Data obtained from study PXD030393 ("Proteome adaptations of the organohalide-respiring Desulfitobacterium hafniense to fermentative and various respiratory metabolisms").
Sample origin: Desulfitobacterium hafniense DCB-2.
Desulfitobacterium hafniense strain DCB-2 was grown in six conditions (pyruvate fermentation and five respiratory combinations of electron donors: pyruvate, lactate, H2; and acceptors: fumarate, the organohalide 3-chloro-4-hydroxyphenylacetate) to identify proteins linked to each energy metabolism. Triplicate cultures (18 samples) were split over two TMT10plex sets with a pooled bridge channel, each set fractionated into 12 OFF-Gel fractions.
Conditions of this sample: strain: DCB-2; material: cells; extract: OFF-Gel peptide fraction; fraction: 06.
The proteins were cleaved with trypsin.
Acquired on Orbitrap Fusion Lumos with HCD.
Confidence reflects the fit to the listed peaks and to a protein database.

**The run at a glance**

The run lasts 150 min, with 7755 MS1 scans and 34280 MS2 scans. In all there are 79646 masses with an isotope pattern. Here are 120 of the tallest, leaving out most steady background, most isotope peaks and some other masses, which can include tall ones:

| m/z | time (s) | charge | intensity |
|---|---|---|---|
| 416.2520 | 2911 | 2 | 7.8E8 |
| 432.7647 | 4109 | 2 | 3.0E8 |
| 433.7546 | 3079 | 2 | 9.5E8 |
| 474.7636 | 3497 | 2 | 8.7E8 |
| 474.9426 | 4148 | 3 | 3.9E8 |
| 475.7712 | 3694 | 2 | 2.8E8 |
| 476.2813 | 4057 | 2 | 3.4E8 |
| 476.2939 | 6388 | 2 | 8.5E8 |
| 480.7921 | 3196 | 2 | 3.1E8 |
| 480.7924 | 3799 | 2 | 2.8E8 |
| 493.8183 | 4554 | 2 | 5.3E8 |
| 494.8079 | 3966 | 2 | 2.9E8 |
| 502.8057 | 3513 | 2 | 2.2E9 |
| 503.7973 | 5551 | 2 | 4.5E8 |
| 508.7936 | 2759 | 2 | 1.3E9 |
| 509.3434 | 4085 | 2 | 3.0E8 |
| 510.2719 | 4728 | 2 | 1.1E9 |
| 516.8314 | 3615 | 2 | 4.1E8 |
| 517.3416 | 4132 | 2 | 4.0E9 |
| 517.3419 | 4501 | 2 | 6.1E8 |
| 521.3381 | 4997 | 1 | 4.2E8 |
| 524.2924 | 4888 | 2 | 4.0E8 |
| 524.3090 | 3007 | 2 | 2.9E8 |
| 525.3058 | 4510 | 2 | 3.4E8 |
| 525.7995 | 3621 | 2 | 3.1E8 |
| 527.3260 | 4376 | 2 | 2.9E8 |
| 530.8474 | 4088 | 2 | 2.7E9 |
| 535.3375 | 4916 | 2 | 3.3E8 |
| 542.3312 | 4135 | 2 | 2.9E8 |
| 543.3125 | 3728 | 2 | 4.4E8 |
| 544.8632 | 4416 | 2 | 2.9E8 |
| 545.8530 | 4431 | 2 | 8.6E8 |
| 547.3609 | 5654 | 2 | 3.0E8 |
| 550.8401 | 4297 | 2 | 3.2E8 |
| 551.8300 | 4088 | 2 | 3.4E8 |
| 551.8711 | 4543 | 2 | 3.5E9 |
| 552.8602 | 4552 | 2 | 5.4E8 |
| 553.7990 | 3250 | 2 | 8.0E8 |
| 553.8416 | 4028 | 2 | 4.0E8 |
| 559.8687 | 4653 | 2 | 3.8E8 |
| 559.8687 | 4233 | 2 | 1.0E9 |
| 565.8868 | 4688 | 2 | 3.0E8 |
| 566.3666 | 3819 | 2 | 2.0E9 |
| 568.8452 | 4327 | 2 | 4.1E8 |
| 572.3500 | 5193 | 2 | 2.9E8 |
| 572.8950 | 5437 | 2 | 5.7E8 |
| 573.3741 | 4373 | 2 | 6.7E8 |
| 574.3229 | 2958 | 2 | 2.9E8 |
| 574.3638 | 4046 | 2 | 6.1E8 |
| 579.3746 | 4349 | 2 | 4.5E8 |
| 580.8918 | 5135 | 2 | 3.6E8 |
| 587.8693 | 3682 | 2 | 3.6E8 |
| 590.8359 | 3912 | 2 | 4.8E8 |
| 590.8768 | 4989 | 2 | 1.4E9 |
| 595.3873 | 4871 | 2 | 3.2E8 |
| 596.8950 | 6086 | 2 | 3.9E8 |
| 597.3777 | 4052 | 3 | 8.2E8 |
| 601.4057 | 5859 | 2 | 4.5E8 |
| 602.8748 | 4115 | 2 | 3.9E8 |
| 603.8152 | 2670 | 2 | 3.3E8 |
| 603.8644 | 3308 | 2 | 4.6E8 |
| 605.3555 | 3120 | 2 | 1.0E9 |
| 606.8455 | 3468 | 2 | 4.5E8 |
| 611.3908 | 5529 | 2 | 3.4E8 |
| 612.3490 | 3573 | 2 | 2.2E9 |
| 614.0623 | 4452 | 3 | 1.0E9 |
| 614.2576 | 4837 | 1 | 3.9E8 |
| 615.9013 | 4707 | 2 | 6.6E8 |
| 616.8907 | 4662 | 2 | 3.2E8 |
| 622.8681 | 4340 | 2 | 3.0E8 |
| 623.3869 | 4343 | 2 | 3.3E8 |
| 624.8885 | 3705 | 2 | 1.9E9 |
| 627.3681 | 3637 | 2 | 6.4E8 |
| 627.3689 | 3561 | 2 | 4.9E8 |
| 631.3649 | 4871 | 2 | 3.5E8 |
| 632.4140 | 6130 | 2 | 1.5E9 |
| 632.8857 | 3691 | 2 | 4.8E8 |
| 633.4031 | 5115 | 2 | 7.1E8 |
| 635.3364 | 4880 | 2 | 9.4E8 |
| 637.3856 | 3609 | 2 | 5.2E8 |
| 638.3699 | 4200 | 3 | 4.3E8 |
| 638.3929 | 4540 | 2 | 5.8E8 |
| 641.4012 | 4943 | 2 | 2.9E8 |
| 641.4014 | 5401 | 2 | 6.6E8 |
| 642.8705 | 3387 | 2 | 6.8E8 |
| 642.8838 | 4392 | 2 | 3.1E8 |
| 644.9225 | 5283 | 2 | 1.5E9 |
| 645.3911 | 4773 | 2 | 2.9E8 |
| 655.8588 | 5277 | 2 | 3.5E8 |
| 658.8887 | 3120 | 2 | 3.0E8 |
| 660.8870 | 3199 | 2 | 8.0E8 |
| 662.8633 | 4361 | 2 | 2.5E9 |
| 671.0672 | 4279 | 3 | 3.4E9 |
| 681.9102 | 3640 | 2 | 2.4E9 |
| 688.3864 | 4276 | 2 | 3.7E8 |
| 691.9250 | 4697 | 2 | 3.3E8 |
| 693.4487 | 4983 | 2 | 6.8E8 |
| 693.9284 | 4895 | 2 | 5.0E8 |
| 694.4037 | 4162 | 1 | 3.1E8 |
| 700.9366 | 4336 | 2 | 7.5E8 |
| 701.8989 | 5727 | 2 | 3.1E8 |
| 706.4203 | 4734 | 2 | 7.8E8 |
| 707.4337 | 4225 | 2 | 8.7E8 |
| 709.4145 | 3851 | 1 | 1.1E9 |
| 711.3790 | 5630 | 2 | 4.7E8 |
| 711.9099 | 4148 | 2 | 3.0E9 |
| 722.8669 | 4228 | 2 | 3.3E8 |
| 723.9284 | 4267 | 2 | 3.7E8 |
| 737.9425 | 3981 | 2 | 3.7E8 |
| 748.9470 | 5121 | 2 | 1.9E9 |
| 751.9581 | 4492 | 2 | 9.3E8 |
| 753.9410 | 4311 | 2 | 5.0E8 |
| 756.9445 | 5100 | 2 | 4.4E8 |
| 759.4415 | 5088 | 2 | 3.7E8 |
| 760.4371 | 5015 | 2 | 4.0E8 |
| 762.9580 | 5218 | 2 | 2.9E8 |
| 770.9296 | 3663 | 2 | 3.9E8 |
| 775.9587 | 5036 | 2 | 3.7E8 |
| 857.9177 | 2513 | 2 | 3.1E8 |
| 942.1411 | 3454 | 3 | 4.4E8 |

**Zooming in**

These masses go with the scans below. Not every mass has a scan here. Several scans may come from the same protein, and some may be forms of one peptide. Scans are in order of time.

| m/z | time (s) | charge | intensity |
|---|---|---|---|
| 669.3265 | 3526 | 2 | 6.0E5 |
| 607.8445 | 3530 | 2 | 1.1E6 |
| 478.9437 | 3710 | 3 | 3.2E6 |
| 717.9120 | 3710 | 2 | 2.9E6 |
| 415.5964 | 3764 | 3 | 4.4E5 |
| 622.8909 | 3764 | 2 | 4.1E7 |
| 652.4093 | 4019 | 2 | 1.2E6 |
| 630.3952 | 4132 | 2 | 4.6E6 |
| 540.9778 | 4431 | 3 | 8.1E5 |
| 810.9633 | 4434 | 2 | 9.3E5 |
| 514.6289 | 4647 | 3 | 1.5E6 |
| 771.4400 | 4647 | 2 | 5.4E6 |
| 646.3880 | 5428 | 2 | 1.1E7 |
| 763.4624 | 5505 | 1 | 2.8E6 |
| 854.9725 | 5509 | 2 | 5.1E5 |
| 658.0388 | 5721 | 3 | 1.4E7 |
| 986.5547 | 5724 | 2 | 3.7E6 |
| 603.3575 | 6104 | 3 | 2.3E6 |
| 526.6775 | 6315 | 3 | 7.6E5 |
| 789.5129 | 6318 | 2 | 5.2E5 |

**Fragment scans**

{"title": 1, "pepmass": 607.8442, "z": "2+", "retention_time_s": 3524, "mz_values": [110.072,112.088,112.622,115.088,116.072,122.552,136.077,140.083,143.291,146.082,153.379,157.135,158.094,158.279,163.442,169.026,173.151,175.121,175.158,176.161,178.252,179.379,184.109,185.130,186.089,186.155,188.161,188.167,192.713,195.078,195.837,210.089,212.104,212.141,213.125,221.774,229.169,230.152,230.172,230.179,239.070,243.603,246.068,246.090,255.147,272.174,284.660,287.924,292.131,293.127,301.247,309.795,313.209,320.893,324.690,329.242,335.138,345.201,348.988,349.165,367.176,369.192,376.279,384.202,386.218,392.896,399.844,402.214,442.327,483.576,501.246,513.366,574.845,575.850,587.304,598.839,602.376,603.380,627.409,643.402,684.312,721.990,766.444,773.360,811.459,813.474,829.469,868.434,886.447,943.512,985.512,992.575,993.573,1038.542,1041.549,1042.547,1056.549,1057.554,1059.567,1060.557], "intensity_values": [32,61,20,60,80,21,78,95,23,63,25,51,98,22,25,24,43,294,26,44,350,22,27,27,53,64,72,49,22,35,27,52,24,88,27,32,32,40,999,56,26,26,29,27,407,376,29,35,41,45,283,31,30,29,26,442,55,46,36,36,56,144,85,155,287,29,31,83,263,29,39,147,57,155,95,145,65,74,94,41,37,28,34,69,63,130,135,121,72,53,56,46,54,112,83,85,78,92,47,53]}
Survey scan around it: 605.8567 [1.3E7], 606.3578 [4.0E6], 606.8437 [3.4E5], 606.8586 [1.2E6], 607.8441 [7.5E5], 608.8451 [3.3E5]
First choice: no peptide assigned

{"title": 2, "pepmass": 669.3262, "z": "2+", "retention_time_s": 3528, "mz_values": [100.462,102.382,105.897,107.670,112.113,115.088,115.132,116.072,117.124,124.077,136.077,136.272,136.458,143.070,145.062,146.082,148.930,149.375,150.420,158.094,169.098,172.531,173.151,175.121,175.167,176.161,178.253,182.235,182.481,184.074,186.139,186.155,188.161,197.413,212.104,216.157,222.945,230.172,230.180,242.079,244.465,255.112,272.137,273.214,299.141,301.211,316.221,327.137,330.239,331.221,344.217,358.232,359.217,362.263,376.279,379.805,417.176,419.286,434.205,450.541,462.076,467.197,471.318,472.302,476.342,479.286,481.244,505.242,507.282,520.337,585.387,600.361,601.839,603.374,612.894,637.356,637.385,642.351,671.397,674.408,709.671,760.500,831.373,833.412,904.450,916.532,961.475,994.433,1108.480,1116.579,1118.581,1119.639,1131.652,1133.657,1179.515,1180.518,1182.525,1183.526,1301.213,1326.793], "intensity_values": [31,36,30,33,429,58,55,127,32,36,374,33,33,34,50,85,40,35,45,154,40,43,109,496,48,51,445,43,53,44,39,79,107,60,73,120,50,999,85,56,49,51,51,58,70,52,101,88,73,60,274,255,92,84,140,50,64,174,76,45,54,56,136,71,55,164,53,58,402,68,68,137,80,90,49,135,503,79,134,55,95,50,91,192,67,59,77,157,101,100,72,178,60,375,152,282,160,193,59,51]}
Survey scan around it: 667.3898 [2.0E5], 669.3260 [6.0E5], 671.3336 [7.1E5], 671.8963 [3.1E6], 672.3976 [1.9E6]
First choice: [+229.1629]-NYYYAGSDR (0.98)
From: N-acetylmuramoyl-L-alanine amidase (Dhaf_4820, B8FZ63)
Matched peaks: 175.121 -> y1; 434.205 -> y4; 505.242 -> y5; 831.373 -> y7; 994.433 -> y8; 344.217 -> b1; 507.282 -> b2; 833.412 -> b4; 904.450 -> b5; 961.475 -> b6; 158.094 -> y1-NH3; 272.137 -> y2-H2O; 417.176 -> y4-NH3; 316.221 -> a1; 479.286 -> a2; 642.351 -> a3; 136.077 -> immonium Y; 230.172 -> whole tag

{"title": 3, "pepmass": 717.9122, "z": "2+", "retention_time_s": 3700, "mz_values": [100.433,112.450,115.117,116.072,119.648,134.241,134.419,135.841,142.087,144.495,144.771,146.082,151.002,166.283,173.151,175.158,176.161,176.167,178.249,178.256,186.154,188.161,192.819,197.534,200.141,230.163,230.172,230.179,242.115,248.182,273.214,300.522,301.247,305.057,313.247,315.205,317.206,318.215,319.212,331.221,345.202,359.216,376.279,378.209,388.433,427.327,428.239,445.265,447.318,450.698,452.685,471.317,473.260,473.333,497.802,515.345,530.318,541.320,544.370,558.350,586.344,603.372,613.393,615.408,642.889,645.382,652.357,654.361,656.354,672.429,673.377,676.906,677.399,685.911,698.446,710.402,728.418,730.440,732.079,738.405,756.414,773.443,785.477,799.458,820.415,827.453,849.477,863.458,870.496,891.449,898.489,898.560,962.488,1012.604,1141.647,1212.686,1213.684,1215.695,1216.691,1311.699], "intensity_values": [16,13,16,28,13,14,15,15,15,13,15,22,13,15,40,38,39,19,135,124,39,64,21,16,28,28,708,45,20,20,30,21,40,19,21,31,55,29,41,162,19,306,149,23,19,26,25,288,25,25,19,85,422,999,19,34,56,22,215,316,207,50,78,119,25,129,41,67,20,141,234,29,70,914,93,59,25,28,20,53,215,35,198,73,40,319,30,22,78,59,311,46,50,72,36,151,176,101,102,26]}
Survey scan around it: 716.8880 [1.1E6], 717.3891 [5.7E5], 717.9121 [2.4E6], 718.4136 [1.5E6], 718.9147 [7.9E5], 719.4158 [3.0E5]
First choice: [+229.1629]-ENISM[+15.9949]AAPK[+229.1629] (0.99)
From: DUF4349 domain-containing protein (Dhaf_2837, B8FXE2)
Matched peaks: 376.279 -> y1; 473.333 -> y2; 544.370 -> y3; 615.408 -> y4; 849.477 -> y6; 359.216 -> b1; 473.260 -> b2; 586.344 -> b3; 673.377 -> b4; 820.415 -> b5; 891.449 -> b6; 962.488 -> b7; 698.446 -> y5-CH4SO; 785.477 -> y6-CH4SO; 898.560 -> y7-CH4SO; 1012.604 -> y8-CH4SO; 656.354 -> b4-NH3; 756.414 -> b5-CH4SO; 827.453 -> b6-CH4SO; 898.489 -> b7-CH4SO; 331.221 -> a1; 445.265 -> a2; 558.350 -> a3; 645.382 -> a4; 863.458 -> a6; 685.911 -> parent-CH4SO++; 230.172 -> whole tag

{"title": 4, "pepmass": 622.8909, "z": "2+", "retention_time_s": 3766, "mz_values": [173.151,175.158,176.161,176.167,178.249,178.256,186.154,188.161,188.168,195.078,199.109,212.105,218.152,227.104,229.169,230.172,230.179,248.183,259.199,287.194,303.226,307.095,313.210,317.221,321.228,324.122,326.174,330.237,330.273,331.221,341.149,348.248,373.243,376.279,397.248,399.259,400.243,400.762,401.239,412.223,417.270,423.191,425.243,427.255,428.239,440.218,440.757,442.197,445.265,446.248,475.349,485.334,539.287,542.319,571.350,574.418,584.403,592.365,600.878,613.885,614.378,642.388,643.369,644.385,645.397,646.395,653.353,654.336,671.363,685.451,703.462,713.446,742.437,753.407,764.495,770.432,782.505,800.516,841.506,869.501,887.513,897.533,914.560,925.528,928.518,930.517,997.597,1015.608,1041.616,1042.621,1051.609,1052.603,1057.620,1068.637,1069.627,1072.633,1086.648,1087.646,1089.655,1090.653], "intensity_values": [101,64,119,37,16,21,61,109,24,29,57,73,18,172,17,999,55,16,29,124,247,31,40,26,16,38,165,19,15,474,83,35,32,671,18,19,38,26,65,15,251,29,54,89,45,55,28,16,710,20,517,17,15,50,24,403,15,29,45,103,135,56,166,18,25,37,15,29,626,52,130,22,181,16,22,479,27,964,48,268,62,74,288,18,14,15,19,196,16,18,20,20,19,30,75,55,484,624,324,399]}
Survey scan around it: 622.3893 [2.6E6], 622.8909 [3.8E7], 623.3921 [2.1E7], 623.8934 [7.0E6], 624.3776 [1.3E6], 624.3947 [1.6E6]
First choice: [+229.1629]-TNPEVVK[+229.1629] (0.99)
From: Serine--tRNA ligase (serS, B8FXX3)
Matched peaks: 376.279 -> y1; 475.349 -> y2; 574.418 -> y3; 703.462 -> y4; 800.516 -> y5; 400.762 -> y5++; 914.560 -> y6; 331.221 -> b1; 445.265 -> b2; 542.319 -> b3; 671.363 -> b4; 770.432 -> b5; 869.501 -> b6; 685.451 -> y4-H2O; 782.505 -> y5-H2O; 897.533 -> y6-NH3; 427.255 -> b2-H2O; 428.239 -> b2-NH3; 653.353 -> b4-H2O; 654.336 -> b4-NH3; 753.407 -> b5-NH3; 303.226 -> a1; 417.270 -> a2; 643.369 -> a4; 742.437 -> a5; 841.506 -> a6; 613.885 -> parent-H2O++; 614.378 -> parent-NH3++; 199.109 -> internal PE-CO; 212.105 -> internal NP; 227.104 -> internal PE; 326.174 -> internal PEV; 341.149 -> internal NPE; 425.243 -> internal PEVV; 440.218 -> internal NPEV; 230.172 -> whole tag

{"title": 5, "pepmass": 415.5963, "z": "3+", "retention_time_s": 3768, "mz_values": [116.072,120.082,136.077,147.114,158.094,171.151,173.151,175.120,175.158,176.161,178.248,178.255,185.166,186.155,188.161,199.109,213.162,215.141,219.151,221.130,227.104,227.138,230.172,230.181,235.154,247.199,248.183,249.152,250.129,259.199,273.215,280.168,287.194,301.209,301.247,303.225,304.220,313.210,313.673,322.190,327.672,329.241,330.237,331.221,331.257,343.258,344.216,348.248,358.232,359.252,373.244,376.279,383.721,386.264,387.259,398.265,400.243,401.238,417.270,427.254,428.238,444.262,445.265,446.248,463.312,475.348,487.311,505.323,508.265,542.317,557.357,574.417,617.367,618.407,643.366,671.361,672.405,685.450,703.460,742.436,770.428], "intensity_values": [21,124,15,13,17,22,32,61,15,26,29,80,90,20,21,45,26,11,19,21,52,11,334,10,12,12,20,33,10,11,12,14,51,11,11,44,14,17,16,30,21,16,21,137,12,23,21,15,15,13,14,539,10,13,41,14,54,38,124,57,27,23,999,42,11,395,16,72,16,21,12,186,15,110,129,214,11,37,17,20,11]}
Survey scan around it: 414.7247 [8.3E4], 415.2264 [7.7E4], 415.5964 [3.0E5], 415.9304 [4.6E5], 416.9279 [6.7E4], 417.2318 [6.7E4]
The same neutral mass as scan 4, at another charge and at about the same time. Recurring here: that scan's b2, b3, b4, b5, y1, y2, y3 and y4.
First choice: [+229.1629]-TNPEVVK[+229.1629] (0.99)
From: Serine--tRNA ligase (serS, B8FXX3)
Matched peaks: 376.279 -> y1; 475.348 -> y2; 574.417 -> y3; 703.460 -> y4; 331.221 -> b1; 445.265 -> b2; 542.317 -> b3; 671.361 -> b4; 770.428 -> b5; 359.252 -> y1-NH3; 685.450 -> y4-H2O; 427.254 -> b2-H2O; 428.238 -> b2-NH3; 303.225 -> a1; 417.270 -> a2; 643.366 -> a4; 742.436 -> a5; 199.109 -> internal PE-CO; 227.104 -> internal PE; 230.172 -> whole tag

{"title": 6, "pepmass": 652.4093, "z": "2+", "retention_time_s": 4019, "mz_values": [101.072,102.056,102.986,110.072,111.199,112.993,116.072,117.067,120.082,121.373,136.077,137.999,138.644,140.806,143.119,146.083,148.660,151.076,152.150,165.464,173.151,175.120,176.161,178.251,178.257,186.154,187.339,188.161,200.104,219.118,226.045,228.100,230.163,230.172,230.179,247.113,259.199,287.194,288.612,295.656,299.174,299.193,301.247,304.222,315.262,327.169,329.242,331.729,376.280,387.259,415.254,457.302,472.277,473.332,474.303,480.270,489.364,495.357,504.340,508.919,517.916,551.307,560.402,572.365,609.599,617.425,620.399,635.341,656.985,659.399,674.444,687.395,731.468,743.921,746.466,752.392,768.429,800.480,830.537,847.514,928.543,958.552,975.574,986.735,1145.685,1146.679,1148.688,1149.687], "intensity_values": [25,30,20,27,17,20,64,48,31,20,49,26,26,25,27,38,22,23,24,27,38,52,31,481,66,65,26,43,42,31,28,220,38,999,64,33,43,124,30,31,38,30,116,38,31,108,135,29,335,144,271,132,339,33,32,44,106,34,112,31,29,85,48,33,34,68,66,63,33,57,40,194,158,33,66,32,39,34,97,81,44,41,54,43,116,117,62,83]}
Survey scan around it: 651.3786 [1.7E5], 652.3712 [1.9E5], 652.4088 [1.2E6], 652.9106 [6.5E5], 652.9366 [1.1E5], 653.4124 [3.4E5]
First choice: [+229.1629]-VQTEIQK[+229.1629] (0.90)
From: RQC domain-containing protein (Dhaf_3918, B8FSE5)
Matched peaks: 376.280 -> y1; 504.340 -> y2; 617.425 -> y3; 746.466 -> y4; 847.514 -> y5; 975.574 -> y6; 329.242 -> b1; 457.302 -> b2; 687.395 -> b4; 800.480 -> b5; 928.543 -> b6; 415.254 -> y5-H2O++; 958.552 -> y6-NH3; 301.247 -> a1; 659.399 -> a4; 101.072 -> immonium Q; 102.056 -> immonium E; 230.172 -> whole tag

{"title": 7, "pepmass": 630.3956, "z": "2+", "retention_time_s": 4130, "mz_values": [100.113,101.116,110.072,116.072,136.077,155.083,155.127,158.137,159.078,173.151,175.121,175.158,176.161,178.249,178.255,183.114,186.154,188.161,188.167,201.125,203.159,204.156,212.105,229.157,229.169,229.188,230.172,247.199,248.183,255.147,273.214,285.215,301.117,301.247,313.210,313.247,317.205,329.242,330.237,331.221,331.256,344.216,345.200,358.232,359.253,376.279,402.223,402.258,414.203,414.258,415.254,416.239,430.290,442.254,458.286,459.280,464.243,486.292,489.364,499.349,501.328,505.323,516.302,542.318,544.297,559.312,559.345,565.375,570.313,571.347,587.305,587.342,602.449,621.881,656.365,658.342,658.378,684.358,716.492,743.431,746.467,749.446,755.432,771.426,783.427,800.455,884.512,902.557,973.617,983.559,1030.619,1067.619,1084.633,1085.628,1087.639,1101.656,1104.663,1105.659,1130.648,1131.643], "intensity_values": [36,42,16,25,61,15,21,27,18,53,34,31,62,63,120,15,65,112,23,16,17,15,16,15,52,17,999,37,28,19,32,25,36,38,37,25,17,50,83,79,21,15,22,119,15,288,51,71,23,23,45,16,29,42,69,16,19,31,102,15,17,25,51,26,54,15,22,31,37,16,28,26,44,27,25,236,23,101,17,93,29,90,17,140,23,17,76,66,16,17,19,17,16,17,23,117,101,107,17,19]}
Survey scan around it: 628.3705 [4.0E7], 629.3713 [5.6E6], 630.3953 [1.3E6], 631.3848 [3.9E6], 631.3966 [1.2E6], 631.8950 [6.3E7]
First choice: [+229.1629]-QGENLLK[+229.1629] (0.80); alternatively [+229.1629]-QGENLIK[+229.1629] (0.15)
I/L variants: identical fragment masses.
From: O-antigen polymerase (Dhaf_4498, B8FWK1)
Matched peaks (first sequence): 376.279 -> y1; 489.364 -> y2; 602.449 -> y3; 716.492 -> y4; 902.557 -> y6; 358.232 -> b1; 415.254 -> b2; 544.297 -> b3; 658.342 -> b4; 771.426 -> b5; 884.512 -> b6; 359.253 -> y1-NH3; 330.237 -> a1; 516.302 -> a3; 743.431 -> a5; 621.881 -> parent-NH3++; 301.117 -> internal GEN; 414.203 -> internal GENL; 230.172 -> whole tag

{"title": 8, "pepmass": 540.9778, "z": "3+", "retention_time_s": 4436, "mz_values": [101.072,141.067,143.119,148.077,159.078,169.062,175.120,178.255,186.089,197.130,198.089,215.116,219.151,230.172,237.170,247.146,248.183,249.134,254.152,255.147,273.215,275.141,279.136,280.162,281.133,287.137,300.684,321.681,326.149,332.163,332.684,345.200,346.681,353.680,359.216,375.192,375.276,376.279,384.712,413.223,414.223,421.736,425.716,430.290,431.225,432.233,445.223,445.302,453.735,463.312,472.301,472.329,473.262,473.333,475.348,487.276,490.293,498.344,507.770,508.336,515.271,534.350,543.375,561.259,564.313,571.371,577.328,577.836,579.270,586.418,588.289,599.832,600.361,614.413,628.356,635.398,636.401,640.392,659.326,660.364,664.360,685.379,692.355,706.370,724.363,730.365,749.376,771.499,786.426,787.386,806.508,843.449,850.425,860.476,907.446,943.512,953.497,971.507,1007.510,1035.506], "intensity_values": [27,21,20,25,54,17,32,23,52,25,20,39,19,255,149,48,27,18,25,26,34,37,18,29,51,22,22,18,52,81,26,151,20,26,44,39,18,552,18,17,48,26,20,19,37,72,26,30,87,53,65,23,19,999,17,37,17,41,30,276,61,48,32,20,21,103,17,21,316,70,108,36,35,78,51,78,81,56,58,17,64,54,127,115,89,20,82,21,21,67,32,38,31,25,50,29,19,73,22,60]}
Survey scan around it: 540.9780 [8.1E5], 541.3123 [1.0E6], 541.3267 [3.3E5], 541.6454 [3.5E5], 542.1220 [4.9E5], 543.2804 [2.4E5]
First choice: [+229.1629]-N[+0.9840]SM[+15.9949]IGTGQLPK[+229.1629] (0.99)
From: Serine--tRNA ligase (serS, B8FXX3)
Matched peaks: 376.279 -> y1; 473.333 -> y2; 237.170 -> y2++; 586.418 -> y3; 771.499 -> y5; 345.200 -> b1; 432.233 -> b2; 579.270 -> b3; 692.355 -> b4; 749.376 -> b5; 850.425 -> b6; 907.446 -> b7; 1035.506 -> b8; 414.223 -> b2-H2O; 515.271 -> b3-CH4SO; 561.259 -> b3-H2O; 628.356 -> b4-CH4SO; 685.379 -> b5-CH4SO; 786.426 -> b6-CH4SO; 843.449 -> b7-CH4SO; 971.507 -> b8-CH4SO; 664.360 -> a4; 1007.510 -> a8; 141.067 -> internal GT-H2O; 159.078 -> internal GT; 186.089 -> internal GQ; 287.137 -> internal TGQ; 101.072 -> immonium Q; 230.172 -> whole tag

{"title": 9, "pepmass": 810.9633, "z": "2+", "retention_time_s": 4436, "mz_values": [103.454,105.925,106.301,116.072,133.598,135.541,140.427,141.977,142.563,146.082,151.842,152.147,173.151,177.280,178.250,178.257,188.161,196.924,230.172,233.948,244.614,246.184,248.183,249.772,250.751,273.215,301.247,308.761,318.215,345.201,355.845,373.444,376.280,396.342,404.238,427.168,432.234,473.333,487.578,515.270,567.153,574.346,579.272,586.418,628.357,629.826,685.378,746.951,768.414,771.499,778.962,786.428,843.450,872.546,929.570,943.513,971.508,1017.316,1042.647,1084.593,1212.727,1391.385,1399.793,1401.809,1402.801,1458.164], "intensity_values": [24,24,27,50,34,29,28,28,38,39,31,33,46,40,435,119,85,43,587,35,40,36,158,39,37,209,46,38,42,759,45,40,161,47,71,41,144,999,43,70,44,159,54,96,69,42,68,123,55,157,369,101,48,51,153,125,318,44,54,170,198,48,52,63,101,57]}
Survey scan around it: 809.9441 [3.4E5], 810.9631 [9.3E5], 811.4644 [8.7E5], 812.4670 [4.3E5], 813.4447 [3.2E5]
Same neutral mass as scan 8, at another charge and at about the same time. Shared peaks include scan 8's b1, b2, b3, y1, y2, y3 and y5.
First choice: [+229.1629]-N[+0.9840]SM[+15.9949]IGTGQLPK[+229.1629] (0.99)
From: Serine--tRNA ligase (serS, B8FXX3)
Matched peaks: 376.280 -> y1; 473.333 -> y2; 586.418 -> y3; 771.499 -> y5; 872.546 -> y6; 929.570 -> y7; 1042.647 -> y8; 345.201 -> b1; 432.234 -> b2; 579.272 -> b3; 1212.727 -> y10-CH4SO; 515.270 -> b3-CH4SO; 628.357 -> b4-CH4SO; 685.378 -> b5-CH4SO; 786.428 -> b6-CH4SO; 843.450 -> b7-CH4SO; 971.508 -> b8-CH4SO; 1084.593 -> b9-CH4SO; 404.238 -> a2; 778.962 -> parent-CH4SO++; 230.172 -> whole tag

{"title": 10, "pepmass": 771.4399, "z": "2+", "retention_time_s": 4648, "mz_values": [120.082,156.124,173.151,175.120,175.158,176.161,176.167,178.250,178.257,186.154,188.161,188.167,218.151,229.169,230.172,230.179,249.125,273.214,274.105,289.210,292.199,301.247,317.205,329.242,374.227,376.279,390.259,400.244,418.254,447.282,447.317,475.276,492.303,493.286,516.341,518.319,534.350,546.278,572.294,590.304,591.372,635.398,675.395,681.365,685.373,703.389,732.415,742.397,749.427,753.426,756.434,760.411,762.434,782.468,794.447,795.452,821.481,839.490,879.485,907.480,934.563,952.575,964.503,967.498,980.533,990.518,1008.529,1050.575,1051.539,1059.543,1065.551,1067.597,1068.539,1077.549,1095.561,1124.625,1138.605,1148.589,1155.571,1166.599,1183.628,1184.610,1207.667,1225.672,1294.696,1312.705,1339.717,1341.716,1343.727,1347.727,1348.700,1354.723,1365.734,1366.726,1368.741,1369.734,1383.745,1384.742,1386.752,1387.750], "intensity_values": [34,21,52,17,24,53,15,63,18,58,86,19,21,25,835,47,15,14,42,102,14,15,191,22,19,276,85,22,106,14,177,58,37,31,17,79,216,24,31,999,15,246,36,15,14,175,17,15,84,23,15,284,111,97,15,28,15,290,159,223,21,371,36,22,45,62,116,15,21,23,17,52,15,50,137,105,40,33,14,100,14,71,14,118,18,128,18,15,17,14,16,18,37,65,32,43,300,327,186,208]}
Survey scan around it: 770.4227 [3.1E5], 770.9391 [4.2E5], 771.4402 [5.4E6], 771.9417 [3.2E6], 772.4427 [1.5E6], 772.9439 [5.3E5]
First choice: [+229.1629]-STGDLGFTSAK[+229.1629] (0.99)
From: Serine--tRNA ligase (serS, B8FXX3)
Matched peaks: 376.279 -> y1; 447.317 -> y2; 534.350 -> y3; 635.398 -> y4; 782.468 -> y5; 839.490 -> y6; 952.575 -> y7; 1067.597 -> y8; 1124.625 -> y9; 1225.672 -> y10; 317.205 -> b1; 418.254 -> b2; 475.276 -> b3; 590.304 -> b4; 703.389 -> b5; 760.411 -> b6; 907.480 -> b7; 1008.529 -> b8; 1095.561 -> b9; 1166.599 -> b10; 516.341 -> y3-H2O; 821.481 -> y6-H2O; 934.563 -> y7-H2O; 1050.575 -> y8-NH3; 1207.667 -> y10-H2O; 400.244 -> b2-H2O; 572.294 -> b4-H2O; 685.373 -> b5-H2O; 742.397 -> b6-H2O; 990.518 -> b8-H2O; 1077.549 -> b9-H2O; 1148.589 -> b10-H2O; 289.210 -> a1; 390.259 -> a2; 447.282 -> a3; 675.395 -> a5; 732.415 -> a6; 879.485 -> a7; 980.533 -> a8; 1138.605 -> a10; 762.434 -> parent-H2O++; 249.125 -> internal FT; 274.105 -> internal TGD; 120.082 -> immonium F; 230.172 -> whole tag

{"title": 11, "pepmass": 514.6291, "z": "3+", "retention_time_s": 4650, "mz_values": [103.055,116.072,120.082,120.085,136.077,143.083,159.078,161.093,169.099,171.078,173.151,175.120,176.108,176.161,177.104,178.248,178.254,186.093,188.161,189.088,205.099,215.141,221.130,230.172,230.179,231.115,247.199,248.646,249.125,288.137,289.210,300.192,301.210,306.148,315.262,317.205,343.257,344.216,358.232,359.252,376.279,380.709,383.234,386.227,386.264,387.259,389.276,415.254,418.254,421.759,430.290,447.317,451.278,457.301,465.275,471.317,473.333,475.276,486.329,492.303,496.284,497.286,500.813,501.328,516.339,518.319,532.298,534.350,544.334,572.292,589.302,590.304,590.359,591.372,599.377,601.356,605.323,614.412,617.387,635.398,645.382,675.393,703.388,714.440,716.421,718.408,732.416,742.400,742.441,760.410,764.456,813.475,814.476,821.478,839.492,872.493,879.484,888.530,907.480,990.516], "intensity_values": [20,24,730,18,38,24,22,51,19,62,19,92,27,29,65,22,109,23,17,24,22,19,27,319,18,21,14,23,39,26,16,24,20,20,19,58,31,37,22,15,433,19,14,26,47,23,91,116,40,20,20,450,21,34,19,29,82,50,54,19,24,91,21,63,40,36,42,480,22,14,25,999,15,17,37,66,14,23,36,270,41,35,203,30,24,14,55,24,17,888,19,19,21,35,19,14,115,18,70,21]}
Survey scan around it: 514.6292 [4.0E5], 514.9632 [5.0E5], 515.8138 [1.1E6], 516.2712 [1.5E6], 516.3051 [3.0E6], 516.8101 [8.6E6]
The same neutral mass as scan 10, in a different charge state and at about the same time. The peaks in common include that scan's b5, b6, b7, y1, y2, y3, y4 and y6.
First choice: [+229.1629]-STGDLGFTSAK[+229.1629] (0.99)
From: Serine--tRNA ligase (serS, B8FXX3)
Matched peaks: 376.279 -> y1; 447.317 -> y2; 534.350 -> y3; 635.398 -> y4; 839.492 -> y6; 317.205 -> b1; 418.254 -> b2; 475.276 -> b3; 590.304 -> b4; 703.388 -> b5; 760.410 -> b6; 907.480 -> b7; 359.252 -> y1-NH3; 430.290 -> y2-NH3; 516.339 -> y3-H2O; 617.387 -> y4-H2O; 764.456 -> y5-H2O; 821.478 -> y6-H2O; 572.292 -> b4-H2O; 742.400 -> b6-H2O; 990.516 -> b8-H2O; 289.210 -> a1; 675.393 -> a5; 732.416 -> a6; 879.484 -> a7; 159.078 -> internal TG; 161.093 -> internal TS-CO; 171.078 -> internal TS-H2O; 177.104 -> internal GF-CO; 189.088 -> internal TS; 205.099 -> internal GF; 221.130 -> internal FT-CO; 231.115 -> internal FT-H2O; 249.125 -> internal FT; 288.137 -> internal GFT-H2O; 306.148 -> internal GFT; 120.082 -> immonium F; 230.172 -> whole tag

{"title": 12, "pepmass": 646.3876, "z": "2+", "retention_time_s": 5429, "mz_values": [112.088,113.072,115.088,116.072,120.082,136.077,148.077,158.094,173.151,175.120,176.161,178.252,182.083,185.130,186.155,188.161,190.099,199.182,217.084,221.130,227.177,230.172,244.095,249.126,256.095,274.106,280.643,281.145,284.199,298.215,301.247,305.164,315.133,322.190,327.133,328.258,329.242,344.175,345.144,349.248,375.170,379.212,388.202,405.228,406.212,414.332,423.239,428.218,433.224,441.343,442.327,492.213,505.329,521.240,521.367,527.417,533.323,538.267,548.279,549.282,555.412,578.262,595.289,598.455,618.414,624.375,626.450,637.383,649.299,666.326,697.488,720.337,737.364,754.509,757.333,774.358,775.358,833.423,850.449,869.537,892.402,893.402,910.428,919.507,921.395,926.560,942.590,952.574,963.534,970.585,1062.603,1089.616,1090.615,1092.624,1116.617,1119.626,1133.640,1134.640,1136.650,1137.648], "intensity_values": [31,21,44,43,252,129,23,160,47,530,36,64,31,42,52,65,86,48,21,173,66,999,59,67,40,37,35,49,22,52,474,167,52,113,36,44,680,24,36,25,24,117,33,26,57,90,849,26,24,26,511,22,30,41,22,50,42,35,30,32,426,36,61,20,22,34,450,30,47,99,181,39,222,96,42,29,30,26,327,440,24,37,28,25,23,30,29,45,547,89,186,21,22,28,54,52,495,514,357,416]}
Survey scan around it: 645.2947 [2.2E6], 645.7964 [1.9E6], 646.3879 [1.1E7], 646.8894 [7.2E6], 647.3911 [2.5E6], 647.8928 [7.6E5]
First choice: [+229.1629]-VILAAGDTFR (0.99)
From: Signal recognition particle receptor FtsY (ftsY, B8FRM3)
Matched peaks: 175.120 -> y1; 322.190 -> y2; 423.239 -> y3; 538.267 -> y4; 595.289 -> y5; 666.326 -> y6; 737.364 -> y7; 850.449 -> y8; 963.534 -> y9; 329.242 -> b1; 442.327 -> b2; 555.412 -> b3; 626.450 -> b4; 697.488 -> b5; 754.509 -> b6; 869.537 -> b7; 970.585 -> b8; 158.094 -> y1-NH3; 305.164 -> y2-NH3; 405.228 -> y3-H2O; 406.212 -> y3-NH3; 521.240 -> y4-NH3; 578.262 -> y5-NH3; 649.299 -> y6-NH3; 720.337 -> y7-NH3; 833.423 -> y8-NH3; 952.574 -> b8-H2O; 301.247 -> a1; 414.332 -> a2; 527.417 -> a3; 598.455 -> a4; 942.590 -> a8; 637.383 -> parent-H2O++; 185.130 -> internal LA; 199.182 -> internal IL-CO; 217.084 -> internal DT; 221.130 -> internal TF-CO; 227.177 -> internal IL; 244.095 -> internal AGD; 249.126 -> internal TF; 256.095 -> internal GDT-H2O; 274.106 -> internal GDT; 298.215 -> internal ILA; 315.133 -> internal AAGD; 345.144 -> internal AGDT; 112.088 -> immonium R-NH3; 120.082 -> immonium F; 230.172 -> whole tag

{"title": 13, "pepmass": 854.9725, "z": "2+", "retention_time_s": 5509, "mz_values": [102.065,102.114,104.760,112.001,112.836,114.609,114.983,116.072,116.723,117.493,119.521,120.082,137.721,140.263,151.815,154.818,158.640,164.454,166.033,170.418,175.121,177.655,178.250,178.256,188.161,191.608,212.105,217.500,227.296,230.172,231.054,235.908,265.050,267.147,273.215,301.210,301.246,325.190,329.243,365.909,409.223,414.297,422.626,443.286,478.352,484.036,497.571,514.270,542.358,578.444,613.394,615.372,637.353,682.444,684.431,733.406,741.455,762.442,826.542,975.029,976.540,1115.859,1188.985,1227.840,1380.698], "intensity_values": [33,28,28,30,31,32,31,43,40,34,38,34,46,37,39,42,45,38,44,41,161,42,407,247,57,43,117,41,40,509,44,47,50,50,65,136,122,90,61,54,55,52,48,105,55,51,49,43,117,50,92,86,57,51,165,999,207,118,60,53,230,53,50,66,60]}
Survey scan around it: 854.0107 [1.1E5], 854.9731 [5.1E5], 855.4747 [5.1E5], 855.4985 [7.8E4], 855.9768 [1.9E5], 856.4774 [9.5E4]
First choice: [+229.1629]-VNATFVDPNIYAR (0.98)
From: O-antigen polymerase (Dhaf_4498, B8FWK1)
Matched peaks: 175.121 -> y1; 409.223 -> y3; 733.406 -> y6; 1380.698 -> y12; 329.243 -> b1; 443.286 -> b2; 615.372 -> b4; 762.442 -> b5; 976.540 -> b7; 301.246 -> a1; 325.190 -> internal PNI; 120.082 -> immonium F; 230.172 -> whole tag

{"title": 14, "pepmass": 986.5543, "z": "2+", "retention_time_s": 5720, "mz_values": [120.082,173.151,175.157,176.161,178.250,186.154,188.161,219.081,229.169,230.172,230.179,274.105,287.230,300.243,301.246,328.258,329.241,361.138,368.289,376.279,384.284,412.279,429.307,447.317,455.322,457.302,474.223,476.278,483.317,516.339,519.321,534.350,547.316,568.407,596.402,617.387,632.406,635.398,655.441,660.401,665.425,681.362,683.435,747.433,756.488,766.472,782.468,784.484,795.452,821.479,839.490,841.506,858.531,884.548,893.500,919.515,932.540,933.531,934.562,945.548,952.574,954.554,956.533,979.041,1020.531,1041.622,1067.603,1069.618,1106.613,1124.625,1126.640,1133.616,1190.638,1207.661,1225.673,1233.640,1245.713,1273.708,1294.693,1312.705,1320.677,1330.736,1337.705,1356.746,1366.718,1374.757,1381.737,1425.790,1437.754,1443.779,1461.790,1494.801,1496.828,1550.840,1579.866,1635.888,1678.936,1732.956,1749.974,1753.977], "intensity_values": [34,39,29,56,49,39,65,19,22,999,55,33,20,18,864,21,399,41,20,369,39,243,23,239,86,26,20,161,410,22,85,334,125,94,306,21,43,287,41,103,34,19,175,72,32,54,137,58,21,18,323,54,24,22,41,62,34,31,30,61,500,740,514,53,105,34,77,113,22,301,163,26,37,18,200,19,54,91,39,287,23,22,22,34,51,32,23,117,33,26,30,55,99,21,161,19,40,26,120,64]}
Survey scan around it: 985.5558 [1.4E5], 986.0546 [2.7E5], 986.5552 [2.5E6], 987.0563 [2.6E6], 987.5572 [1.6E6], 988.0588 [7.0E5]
Compared with scan 11, the neutral mass is about 430.23 Da heavier. The peaks in common include that scan's y1, y2, y3, y4 and y6. Shifted by that mass: that scan's b1 to 747.433 (b5 here), b4 to 1020.531 (b8 here), b5 to 1133.616 (b9 here), b6 to 1190.638 (b10 here), b7 to 1337.705 (b11 here).
First choice: [+229.1629]-VM[+15.9949]ALSTGDLGFTSAK[+229.1629] (0.99)
From: Serine--tRNA ligase (serS, B8FXX3)
Matched peaks: 376.279 -> y1; 447.317 -> y2; 534.350 -> y3; 635.398 -> y4; 782.468 -> y5; 839.490 -> y6; 952.574 -> y7; 1067.603 -> y8; 1124.625 -> y9; 1225.673 -> y10; 1312.705 -> y11; 1425.790 -> y12; 1496.828 -> y13; 329.241 -> b1; 476.278 -> b2; 547.316 -> b3; 660.401 -> b4; 747.433 -> b5; 1020.531 -> b8; 1133.616 -> b9; 1190.638 -> b10; 1337.705 -> b11; 429.307 -> y2-H2O; 516.339 -> y3-H2O; 617.387 -> y4-H2O; 821.479 -> y6-H2O; 934.562 -> y7-H2O; 1106.613 -> y9-H2O; 1207.661 -> y10-H2O; 1294.693 -> y11-H2O; 1579.866 -> y14-CH4SO; 412.279 -> b2-CH4SO; 483.317 -> b3-CH4SO; 596.402 -> b4-CH4SO; 683.435 -> b5-CH4SO; 784.484 -> b6-CH4SO; 841.506 -> b7-CH4SO; 956.533 -> b8-CH4SO; 1069.618 -> b9-CH4SO; 1126.640 -> b10-CH4SO; 1273.708 -> b11-CH4SO; 1374.757 -> b12-CH4SO; 1461.790 -> b13-CH4SO; 301.246 -> a1; 519.321 -> a3; 632.406 -> a4; 954.554 -> parent-CH4SO++; 219.081 -> internal M[+15.9949]A; 274.105 -> internal TGD; 361.138 -> internal STGD; 120.082 -> immonium F; 230.172 -> whole tag

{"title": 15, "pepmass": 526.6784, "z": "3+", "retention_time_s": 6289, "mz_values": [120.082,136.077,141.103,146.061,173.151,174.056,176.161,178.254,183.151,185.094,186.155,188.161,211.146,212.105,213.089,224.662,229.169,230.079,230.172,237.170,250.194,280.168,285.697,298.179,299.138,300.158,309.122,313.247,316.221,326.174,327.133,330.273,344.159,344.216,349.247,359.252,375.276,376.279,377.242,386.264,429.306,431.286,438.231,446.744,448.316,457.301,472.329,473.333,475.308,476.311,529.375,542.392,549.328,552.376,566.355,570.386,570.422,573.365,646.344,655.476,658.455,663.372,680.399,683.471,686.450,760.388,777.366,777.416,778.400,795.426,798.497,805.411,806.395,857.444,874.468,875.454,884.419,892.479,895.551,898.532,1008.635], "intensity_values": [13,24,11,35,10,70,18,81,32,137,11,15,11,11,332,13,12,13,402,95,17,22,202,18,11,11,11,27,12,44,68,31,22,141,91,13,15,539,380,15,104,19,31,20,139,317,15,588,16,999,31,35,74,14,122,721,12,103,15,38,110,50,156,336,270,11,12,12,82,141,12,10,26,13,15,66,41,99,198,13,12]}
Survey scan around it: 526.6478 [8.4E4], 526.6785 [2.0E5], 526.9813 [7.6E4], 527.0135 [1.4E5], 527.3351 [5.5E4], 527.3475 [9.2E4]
First choice: [+229.1629]-NILIPDLPPK[+229.1629] (0.99)
From: DUF4349 domain-containing protein (Dhaf_2837, B8FXE2)
Matched peaks: 376.279 -> y1; 473.333 -> y2; 237.170 -> y2++; 285.697 -> y3++; 798.497 -> y5; 344.216 -> b1; 457.301 -> b2; 570.386 -> b3; 683.471 -> b4; 895.551 -> b6; 1008.635 -> b7; 359.252 -> y1-NH3; 552.376 -> b3-H2O; 316.221 -> a1; 429.306 -> a2; 542.392 -> a3; 655.476 -> a4; 183.151 -> internal IP-CO; 185.094 -> internal PD-CO; 211.146 -> internal IP; 213.089 -> internal PD; 326.174 -> internal IPD; 230.172 -> whole tag

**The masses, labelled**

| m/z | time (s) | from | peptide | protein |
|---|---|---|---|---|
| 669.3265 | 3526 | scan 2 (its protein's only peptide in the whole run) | [+229.1629]-NYYYAGSDR | N-acetylmuramoyl-L-alanine amidase (B8FZ63) (rests on one peptide) |
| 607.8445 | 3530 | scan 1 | not assigned | - |
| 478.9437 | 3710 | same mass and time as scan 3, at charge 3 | [+229.1629]-ENISM[+15.9949]AAPK[+229.1629] | DUF4349 domain-containing protein (B8FXE2) |
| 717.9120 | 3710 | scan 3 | [+229.1629]-ENISM[+15.9949]AAPK[+229.1629] | DUF4349 domain-containing protein (B8FXE2) |
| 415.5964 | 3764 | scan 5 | [+229.1629]-TNPEVVK[+229.1629] | serS |
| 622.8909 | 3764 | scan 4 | [+229.1629]-TNPEVVK[+229.1629] | serS |
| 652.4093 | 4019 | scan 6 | [+229.1629]-VQTEIQK[+229.1629] | RQC domain-containing protein (B8FSE5) |
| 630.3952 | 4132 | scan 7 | [+229.1629]-QGENLLK[+229.1629] (I or L uncertain) | O-antigen polymerase (B8FWK1) |
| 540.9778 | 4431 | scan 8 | [+229.1629]-N[+0.9840]SM[+15.9949]IGTGQLPK[+229.1629] | serS |
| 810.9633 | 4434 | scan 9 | [+229.1629]-N[+0.9840]SM[+15.9949]IGTGQLPK[+229.1629] | serS |
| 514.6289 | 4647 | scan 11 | [+229.1629]-STGDLGFTSAK[+229.1629] | serS |
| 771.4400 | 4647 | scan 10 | [+229.1629]-STGDLGFTSAK[+229.1629] | serS |
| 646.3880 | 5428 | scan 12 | [+229.1629]-VILAAGDTFR | ftsY |
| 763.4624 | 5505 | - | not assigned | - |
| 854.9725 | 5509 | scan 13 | [+229.1629]-VNATFVDPNIYAR | O-antigen polymerase (B8FWK1) |
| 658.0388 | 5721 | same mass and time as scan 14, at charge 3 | [+229.1629]-VM[+15.9949]ALSTGDLGFTSAK[+229.1629] | serS |
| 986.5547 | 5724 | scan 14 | [+229.1629]-VM[+15.9949]ALSTGDLGFTSAK[+229.1629] | serS |
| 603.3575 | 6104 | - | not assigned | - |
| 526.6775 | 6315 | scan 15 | [+229.1629]-NILIPDLPPK[+229.1629] | DUF4349 domain-containing protein (B8FXE2) |
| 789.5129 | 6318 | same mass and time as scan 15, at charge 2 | [+229.1629]-NILIPDLPPK[+229.1629] | DUF4349 domain-containing protein (B8FXE2) |

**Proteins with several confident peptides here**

- Scans 3 and 15: 2 peptides of DUF4349 domain-containing protein (Dhaf_2837, B8FXE2). These scans cover residues 60-69 and 139-147 of its 439 residues.
- Scans 4, 5, 8, 9, 10, 11 and 14: 4 peptides of Serine--tRNA ligase (serS, B8FXX3). These scans cover residues 9-15, 201-211 and 317-331 of its 421 residues.
- Scans 7 and 13: 2 peptides of O-antigen polymerase (Dhaf_4498, B8FWK1). These scans cover residues 171-177 and 183-195 of its 447 residues.